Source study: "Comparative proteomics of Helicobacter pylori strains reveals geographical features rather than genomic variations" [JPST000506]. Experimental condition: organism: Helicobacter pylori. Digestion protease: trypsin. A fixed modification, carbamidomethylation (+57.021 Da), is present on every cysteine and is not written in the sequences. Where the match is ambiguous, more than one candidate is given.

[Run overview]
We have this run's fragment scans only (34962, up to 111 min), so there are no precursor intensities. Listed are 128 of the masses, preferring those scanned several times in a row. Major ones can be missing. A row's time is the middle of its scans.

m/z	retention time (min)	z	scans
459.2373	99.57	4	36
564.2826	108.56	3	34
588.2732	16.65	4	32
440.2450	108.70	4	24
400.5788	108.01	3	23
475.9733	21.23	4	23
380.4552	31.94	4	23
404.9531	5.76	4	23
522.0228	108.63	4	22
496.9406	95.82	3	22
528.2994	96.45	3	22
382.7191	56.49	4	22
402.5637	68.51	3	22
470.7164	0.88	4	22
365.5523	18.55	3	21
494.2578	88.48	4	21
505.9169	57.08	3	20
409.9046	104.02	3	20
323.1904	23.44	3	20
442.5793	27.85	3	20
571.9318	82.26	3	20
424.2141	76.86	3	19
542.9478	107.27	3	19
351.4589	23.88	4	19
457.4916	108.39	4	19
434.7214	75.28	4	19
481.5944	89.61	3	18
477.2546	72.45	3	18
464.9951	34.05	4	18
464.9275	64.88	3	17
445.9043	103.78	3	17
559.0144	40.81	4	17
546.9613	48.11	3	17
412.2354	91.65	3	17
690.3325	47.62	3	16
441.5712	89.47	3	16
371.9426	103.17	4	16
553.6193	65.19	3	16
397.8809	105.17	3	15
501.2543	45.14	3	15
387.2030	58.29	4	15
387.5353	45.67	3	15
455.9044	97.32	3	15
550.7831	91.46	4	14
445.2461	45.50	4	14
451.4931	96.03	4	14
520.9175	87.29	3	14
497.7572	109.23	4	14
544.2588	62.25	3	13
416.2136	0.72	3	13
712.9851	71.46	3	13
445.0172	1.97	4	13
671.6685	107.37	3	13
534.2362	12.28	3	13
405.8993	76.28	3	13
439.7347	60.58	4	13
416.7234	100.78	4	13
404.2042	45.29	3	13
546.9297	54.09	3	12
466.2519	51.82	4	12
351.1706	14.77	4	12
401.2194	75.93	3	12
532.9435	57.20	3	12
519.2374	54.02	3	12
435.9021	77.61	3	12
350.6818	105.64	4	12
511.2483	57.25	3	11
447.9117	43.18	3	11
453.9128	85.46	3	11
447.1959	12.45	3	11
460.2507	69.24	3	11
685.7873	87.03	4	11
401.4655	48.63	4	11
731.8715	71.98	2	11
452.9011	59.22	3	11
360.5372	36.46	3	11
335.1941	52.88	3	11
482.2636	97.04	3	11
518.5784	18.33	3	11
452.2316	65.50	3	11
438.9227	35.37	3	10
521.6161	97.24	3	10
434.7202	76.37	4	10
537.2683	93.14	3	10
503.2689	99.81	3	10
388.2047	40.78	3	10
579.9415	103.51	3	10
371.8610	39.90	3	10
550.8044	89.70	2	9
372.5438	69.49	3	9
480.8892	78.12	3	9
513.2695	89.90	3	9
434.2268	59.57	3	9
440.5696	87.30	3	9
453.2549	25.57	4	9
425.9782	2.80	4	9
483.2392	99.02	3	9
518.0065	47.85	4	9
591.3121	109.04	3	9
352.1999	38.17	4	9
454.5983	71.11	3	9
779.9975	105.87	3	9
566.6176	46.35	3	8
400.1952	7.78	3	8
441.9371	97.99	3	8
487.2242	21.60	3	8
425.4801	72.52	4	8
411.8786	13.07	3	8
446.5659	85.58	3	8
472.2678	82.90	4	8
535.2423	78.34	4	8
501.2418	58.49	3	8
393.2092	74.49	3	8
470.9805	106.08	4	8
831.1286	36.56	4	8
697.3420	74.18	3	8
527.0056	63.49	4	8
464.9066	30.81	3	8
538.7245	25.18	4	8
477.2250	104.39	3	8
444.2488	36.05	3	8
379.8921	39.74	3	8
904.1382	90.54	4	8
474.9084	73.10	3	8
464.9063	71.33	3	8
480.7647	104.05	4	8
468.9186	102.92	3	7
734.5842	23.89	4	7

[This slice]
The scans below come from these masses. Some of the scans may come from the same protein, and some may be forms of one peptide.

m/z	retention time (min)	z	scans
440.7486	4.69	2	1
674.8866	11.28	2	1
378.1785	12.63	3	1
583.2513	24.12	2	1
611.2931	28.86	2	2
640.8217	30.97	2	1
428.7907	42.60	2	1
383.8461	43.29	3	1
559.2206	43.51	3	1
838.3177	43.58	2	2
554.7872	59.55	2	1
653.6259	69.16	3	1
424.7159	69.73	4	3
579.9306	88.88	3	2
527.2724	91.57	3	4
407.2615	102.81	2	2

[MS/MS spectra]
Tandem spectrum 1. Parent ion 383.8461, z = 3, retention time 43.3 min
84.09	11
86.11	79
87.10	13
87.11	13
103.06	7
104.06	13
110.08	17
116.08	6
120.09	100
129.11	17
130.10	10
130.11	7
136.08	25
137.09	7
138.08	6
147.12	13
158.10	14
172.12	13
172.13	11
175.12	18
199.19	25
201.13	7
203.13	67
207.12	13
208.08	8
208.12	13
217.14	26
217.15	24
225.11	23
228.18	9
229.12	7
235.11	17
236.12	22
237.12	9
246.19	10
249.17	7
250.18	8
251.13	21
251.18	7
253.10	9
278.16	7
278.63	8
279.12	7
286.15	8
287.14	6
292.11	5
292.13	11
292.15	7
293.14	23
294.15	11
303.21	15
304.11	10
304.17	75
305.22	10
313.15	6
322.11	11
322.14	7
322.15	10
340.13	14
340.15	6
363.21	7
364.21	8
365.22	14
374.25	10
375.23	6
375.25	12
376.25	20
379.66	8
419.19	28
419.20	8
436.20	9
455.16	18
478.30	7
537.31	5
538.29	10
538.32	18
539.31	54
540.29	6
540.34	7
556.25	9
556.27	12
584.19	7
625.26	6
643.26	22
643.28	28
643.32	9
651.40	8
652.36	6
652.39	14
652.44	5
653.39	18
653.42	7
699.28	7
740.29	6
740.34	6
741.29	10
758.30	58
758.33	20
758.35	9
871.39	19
Peak labels:
mz,ion
419.19,y3+
556.25,y4+
278.63,y4++
643.28,y5+
322.14,y5++
758.30,y6+
379.66,y6++
871.39,y7+
436.20,y7++
279.12,b2+
286.15,y2-H2O+
287.14,y2-NH3+
625.26,y5-H2O+
740.29,y6-H2O+
741.29,y6-NH3+
364.21,a3+
Top hit: FMIDSHDER, 90%
From: Fumarate reductase iron-sulfur subunit (frdB, Q9ZMP1)

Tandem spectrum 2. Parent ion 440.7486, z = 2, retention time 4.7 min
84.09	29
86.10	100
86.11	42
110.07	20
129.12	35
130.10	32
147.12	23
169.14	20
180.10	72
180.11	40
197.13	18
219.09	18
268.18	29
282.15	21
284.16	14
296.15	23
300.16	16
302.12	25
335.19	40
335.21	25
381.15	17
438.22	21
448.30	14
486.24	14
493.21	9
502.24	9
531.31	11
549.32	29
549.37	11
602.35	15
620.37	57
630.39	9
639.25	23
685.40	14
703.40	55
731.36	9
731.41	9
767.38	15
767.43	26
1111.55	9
Peak labels:
mz,ion
335.19,y3+
549.32,y5+
620.37,y6+
767.38,y7+
531.31,y5-H2O+
602.35,y6-H2O+
703.40,y7-CH4SO+
Top hit: IM[Oxidation]ATLSTK, 99%
From: DNA gyrase subunit A (gyrA, A0A6S6PIN4)

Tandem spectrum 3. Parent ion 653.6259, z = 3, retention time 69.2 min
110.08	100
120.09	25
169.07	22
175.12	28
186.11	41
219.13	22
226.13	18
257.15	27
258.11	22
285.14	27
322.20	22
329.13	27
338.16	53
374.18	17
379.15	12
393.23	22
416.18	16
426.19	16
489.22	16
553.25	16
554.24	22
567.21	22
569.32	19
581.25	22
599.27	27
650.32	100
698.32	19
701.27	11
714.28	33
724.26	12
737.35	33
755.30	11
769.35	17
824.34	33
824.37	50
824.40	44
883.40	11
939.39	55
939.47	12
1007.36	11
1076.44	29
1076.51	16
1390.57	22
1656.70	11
Peak labels:
mz,ion
175.12,y1+
393.23,y3+
553.25,y4+
650.32,y5+
737.35,y6+
824.37,y7+
939.39,y8+
1076.44,y9+
1390.57,y12+
883.40,b8+
1656.70,y14-H2O+
Top hit: NAVHFANEHDSSPCAFR, 99%
From: a variant or close relative of 1-deoxy-D-xylulose-5-phosphate synthase (dxs, A0A7K1NZ76)

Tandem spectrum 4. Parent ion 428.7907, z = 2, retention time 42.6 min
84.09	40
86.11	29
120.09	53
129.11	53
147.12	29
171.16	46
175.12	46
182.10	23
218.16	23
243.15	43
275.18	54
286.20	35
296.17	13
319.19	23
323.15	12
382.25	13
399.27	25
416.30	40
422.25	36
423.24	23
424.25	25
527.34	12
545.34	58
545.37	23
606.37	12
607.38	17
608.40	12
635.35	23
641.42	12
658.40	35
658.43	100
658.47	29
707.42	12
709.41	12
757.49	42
Peak labels:
mz,ion
416.30,y3+
545.34,y4+
658.43,y5+
757.49,y6+
399.27,y3-NH3+
Top hit: VVIELKR, 80%; VVIEKIR, 20%
More than one sequence is compatible with the scan.
From: DNA gyrase subunit A (gyrA, A0A6S6PIN4), if the peptide is right

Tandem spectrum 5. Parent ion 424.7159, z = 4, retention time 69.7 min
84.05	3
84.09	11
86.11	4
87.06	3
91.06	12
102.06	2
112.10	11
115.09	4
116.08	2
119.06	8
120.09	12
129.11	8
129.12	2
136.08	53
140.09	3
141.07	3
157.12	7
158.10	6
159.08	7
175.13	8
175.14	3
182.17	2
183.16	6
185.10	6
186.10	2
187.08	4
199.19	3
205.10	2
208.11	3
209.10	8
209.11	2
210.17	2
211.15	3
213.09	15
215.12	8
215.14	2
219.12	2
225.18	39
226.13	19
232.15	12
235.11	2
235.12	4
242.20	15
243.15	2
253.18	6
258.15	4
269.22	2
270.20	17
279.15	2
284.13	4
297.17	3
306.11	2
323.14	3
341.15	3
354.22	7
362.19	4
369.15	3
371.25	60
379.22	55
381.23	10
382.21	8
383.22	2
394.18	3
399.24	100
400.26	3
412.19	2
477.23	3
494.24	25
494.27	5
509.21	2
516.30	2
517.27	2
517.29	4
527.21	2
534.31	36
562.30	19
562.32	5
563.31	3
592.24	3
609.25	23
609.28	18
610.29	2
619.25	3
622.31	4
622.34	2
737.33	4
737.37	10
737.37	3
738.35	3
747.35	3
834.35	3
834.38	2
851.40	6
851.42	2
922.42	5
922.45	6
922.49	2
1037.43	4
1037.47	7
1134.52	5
Peak labels: no assignments
Top hit: unknown

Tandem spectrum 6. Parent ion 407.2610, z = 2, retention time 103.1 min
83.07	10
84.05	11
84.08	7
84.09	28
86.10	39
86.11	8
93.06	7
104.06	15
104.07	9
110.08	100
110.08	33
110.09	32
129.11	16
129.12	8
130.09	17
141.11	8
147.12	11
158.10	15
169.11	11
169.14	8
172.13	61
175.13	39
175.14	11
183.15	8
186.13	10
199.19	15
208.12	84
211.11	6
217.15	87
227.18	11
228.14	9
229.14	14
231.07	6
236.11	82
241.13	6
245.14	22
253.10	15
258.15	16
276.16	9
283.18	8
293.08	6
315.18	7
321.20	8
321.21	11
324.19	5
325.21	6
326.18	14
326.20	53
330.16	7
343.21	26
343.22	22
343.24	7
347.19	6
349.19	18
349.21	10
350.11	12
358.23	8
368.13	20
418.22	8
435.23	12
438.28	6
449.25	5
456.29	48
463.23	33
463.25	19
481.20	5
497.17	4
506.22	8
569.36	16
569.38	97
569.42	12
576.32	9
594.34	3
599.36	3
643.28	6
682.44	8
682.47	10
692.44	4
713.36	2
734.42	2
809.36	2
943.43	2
Peak labels:
mz,ion
343.21,y3+
456.29,y4+
569.38,y5+
682.47,y6+
326.18,y3-NH3+
438.28,y4-H2O+
Top hit: MIIIPAR, 90%
From: 3-deoxy-manno-octulosonate cytidylyltransferase (kdsB, O25016)

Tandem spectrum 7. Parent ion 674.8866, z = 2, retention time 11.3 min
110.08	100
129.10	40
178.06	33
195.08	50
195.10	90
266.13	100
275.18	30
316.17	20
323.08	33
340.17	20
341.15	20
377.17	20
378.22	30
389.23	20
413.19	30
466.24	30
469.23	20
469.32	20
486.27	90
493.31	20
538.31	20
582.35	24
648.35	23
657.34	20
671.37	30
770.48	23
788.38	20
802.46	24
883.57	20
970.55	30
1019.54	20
Peak labels:
mz,ion
486.27,y5+
671.37,y7+
970.55,y10+
195.08,b2+
266.13,b3+
466.24,b5+
469.23,y5-NH3+
Top hit: GHALSIVGKPNAGK, 90%
From: tRNA modification GTPase MnmE (mnmE, O25991)

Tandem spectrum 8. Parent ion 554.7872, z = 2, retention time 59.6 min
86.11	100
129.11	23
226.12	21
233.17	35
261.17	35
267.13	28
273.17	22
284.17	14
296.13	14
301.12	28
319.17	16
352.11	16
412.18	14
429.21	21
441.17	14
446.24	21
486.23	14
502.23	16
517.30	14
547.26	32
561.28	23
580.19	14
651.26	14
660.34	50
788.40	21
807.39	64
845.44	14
Peak labels:
mz,ion
446.24,y4+
660.34,y6+
807.39,y7+
429.21,y4-NH3+
284.17,b3-H2O+
Top hit: STLFVDNANK, 90%
From: Methicillin resistance protein (AA977_07480, A0A1A9HGR5)

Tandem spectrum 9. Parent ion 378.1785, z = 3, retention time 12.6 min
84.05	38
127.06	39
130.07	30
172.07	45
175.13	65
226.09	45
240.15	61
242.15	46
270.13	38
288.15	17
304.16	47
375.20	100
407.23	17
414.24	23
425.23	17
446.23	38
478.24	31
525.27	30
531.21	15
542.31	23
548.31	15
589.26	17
Peak labels: no assignments
Top hit: no confident match

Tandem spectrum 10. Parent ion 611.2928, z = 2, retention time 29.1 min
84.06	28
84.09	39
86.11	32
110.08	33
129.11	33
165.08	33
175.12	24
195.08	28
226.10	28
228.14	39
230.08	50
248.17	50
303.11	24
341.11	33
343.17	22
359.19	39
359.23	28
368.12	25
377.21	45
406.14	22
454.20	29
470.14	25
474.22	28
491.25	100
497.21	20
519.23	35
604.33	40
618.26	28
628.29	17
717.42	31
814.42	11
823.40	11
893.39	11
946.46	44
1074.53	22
Peak labels:
mz,ion
377.21,y3+
491.25,y4+
604.33,y5+
717.42,y6+
1074.53,y9+
618.26,b5+
359.19,y3-H2O+
474.22,y4-NH3+
814.42,y7-NH3+
Top hit: M[Oxidation]QDNLINETK, 90%
From: DNA gyrase subunit A (gyrA, A0A6S6PIN4)

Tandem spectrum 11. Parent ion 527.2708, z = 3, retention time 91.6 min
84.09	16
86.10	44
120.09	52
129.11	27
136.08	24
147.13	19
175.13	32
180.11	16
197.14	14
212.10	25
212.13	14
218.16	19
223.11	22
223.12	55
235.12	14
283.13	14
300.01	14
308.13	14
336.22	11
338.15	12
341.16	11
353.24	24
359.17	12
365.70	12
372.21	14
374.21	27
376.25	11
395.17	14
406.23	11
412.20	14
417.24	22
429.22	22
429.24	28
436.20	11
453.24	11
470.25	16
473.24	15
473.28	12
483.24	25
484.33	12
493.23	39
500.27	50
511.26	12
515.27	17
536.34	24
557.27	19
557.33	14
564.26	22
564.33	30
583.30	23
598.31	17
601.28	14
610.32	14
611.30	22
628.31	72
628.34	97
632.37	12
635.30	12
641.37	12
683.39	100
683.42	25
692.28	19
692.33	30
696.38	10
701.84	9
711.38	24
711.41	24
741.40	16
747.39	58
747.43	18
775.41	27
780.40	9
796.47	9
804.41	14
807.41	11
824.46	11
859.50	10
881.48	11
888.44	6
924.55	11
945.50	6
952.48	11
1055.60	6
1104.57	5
Peak labels:
mz,ion
436.20,y3+
493.23,y4+
564.26,y5+
635.30,y6+
952.48,y9+
945.50,b8+
429.22,y4-CH4SO+
338.15,y7-NH3++
741.40,y8-CH4SO+
610.32,b5-H2O+
611.30,b5-NH3+
500.27,b9-NH3++
Top hit: LM[Oxidation]RPNFIGAAGM[Oxidation]NR, 90%
From: Fumarate reductase iron-sulfur subunit (frdB, Q9ZMP1)

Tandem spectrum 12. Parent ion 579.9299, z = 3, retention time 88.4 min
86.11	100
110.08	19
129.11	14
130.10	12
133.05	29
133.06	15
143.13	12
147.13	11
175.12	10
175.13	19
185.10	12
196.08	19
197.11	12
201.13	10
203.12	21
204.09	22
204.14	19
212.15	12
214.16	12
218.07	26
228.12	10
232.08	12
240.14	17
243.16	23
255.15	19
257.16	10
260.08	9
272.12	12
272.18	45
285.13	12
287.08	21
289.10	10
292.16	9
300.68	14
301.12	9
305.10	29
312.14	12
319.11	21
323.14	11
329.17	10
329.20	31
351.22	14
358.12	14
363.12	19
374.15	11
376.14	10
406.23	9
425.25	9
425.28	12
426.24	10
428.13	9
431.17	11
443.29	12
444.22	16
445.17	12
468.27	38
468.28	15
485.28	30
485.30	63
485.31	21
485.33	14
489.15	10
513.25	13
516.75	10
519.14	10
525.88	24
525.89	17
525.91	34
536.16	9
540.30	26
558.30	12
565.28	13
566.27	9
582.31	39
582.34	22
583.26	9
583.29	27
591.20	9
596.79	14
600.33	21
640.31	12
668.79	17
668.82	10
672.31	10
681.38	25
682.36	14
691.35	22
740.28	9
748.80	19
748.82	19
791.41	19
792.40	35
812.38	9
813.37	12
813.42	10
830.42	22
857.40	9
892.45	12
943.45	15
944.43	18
Peak labels:
mz,ion
175.12,y1+
485.30,y4+
830.42,y7+
516.75,y9++
668.79,y12++
748.80,y13++
468.27,y4-NH3+
583.29,y5-NH3+
682.36,y6-NH3+
944.43,y8-NH3+
740.28,y13-NH3++
129.11,Imm-R
Top hit: AGICGSCAMMVN[Deamidated]GRPR, 85%
From: Fumarate reductase iron-sulfur subunit (frdB, Q9ZMP1)

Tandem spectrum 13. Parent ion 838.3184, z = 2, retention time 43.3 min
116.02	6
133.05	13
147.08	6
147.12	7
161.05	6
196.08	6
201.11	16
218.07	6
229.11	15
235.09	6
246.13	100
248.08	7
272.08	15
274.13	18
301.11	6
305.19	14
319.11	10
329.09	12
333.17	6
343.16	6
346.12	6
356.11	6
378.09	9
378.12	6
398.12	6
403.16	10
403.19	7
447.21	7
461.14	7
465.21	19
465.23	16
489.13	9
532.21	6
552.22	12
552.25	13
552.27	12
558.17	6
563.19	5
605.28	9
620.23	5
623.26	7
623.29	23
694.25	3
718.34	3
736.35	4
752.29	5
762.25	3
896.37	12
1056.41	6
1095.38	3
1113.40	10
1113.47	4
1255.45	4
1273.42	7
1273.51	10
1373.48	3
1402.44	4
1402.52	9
Peak labels:
mz,ion
465.21,y4+
552.25,y5+
623.29,y6+
736.35,y7+
1056.41,y9+
1113.47,y10+
1402.52,y12+
403.16,b3+
563.19,b4+
620.23,b5+
605.28,y6-H2O+
1255.45,y11-H2O+
762.25,b6-H2O+
319.11,internal ASC
Top hit: CIECGCCIASCGTK, 99%
From: Fumarate reductase iron-sulfur subunit (frdB, Q9ZMP1)

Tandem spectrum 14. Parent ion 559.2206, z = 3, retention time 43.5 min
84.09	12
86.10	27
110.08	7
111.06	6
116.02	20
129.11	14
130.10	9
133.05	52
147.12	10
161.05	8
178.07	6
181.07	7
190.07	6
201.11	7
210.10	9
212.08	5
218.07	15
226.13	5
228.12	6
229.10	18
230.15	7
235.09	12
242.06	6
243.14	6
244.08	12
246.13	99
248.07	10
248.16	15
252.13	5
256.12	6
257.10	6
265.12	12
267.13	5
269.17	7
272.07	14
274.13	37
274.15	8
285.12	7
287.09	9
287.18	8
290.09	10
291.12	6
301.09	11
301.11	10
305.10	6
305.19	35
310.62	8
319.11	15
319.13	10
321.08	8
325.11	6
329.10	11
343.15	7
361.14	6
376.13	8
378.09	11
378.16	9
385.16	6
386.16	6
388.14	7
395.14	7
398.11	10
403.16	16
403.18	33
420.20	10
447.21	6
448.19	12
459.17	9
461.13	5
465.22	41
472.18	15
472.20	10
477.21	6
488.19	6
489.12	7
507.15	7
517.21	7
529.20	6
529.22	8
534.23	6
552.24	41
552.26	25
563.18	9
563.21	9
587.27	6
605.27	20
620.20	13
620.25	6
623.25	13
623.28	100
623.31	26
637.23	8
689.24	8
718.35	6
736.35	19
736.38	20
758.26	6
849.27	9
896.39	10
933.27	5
The same neutral mass as scan 13, in a different charge state and at about the same time. The peaks in common include that scan's b3+, b4+, y4+, y5+ and y6+.
Peak labels:
mz,ion
248.16,y2+
465.22,y4+
552.24,y5+
623.28,y6+
736.38,y7+
896.39,y8+
637.23,y11++
403.16,b3+
563.18,b4+
620.20,b5+
230.15,y2-H2O+
447.21,y4-H2O+
448.19,y4-NH3+
534.23,y5-H2O+
605.27,y6-H2O+
718.35,y7-H2O+
256.12,b2-H2O+
385.16,b3-H2O+
378.09,internal CGC
Top hit: CIECGCCIASCGTK, 99%
From: Fumarate reductase iron-sulfur subunit (frdB, Q9ZMP1)

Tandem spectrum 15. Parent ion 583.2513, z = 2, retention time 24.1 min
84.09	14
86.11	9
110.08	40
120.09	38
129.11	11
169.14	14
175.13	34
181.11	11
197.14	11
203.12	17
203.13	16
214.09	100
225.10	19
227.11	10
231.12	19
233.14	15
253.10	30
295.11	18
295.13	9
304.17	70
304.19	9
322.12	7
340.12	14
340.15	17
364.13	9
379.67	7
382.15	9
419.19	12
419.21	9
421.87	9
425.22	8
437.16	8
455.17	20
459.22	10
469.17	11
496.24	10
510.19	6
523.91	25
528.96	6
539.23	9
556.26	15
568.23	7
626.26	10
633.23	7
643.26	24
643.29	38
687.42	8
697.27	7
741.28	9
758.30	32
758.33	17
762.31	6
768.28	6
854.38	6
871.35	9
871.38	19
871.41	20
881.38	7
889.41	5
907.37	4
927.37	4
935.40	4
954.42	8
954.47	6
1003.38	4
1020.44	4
Against scan 1, this peptide measures about 15.97 Da heavier. The peaks in common include scan 1's y3+, y4+, y5+, y6+ and y7+.
Peak labels:
mz,ion
419.19,y3+
556.26,y4+
643.29,y5+
758.30,y6+
871.38,y7+
295.11,b2+
539.23,y4-NH3+
626.26,y5-NH3+
741.28,y6-NH3+
Top hit: FM[Oxidation]IDSHDER, 99%
From: Fumarate reductase iron-sulfur subunit (frdB, Q9ZMP1)

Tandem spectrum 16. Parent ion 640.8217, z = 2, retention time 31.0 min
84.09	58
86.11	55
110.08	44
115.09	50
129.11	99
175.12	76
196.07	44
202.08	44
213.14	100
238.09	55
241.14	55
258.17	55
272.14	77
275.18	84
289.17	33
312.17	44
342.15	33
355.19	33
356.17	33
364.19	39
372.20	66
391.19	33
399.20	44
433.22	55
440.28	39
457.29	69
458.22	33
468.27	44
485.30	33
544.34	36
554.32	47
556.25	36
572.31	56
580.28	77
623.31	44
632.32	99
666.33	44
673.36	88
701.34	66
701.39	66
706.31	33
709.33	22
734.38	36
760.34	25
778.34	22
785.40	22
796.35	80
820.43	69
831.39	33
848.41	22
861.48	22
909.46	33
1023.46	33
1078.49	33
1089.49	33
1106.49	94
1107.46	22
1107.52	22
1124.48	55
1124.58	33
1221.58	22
Peak labels:
mz,ion
175.12,y1+
433.22,y4+
580.28,y5+
709.33,y6+
796.35,y7+
372.20,b3+
572.31,b5+
848.41,b7+
778.34,y7-H2O+
1107.52,y10-NH3+
831.39,b7-NH3+
1089.49,b10-NH3+
129.11,a1+
820.43,a7+
632.32,prec-NH3++
Top hit: RTNLSEFGSNR, 99%
From: DNA gyrase subunit A (gyrA, A0A6S6PIN4)

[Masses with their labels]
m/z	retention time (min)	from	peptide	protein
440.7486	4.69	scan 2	IM[Oxidation]ATLSTK	gyrA
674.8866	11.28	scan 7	GHALSIVGKPNAGK	mnmE
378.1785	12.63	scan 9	unlabelled	-
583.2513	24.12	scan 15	FM[Oxidation]IDSHDER	frdB
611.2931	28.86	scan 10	M[Oxidation]QDNLINETK	gyrA
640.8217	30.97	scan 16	RTNLSEFGSNR	gyrA
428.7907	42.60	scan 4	VVIELKR (uncertain)	gyrA, if the peptide is right
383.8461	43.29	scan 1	FMIDSHDER	frdB
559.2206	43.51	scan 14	CIECGCCIASCGTK	frdB
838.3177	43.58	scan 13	CIECGCCIASCGTK	frdB
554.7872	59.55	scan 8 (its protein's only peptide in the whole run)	STLFVDNANK	Methicillin resistance protein (A0A1A9HGR5) (rests on one peptide)
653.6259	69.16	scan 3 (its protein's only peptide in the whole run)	NAVHFANEHDSSPCAFR	a variant or close relative of dxs (rests on one peptide)
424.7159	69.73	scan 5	unlabelled	-
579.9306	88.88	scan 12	AGICGSCAMMVN[Deamidated]GRPR	frdB
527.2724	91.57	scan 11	LM[Oxidation]RPNFIGAAGM[Oxidation]NR	frdB
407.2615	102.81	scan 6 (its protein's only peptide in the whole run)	MIIIPAR	kdsB (rests on one peptide)

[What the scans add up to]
- Scans 1, 11, 12, 13, 14 and 15: 4 peptides of Fumarate reductase iron-sulfur subunit (frdB, Q9ZMP1). These scans cover residues 62-77, 154-181 and 185-193 of its 245 residues.
- Scans 2, 10 and 16: 3 peptides of DNA gyrase subunit A (gyrA, A0A6S6PIN4). These scans cover residues 1-10, 599-606 and 625-635 of its 827 residues. Scan 4 may belong here too.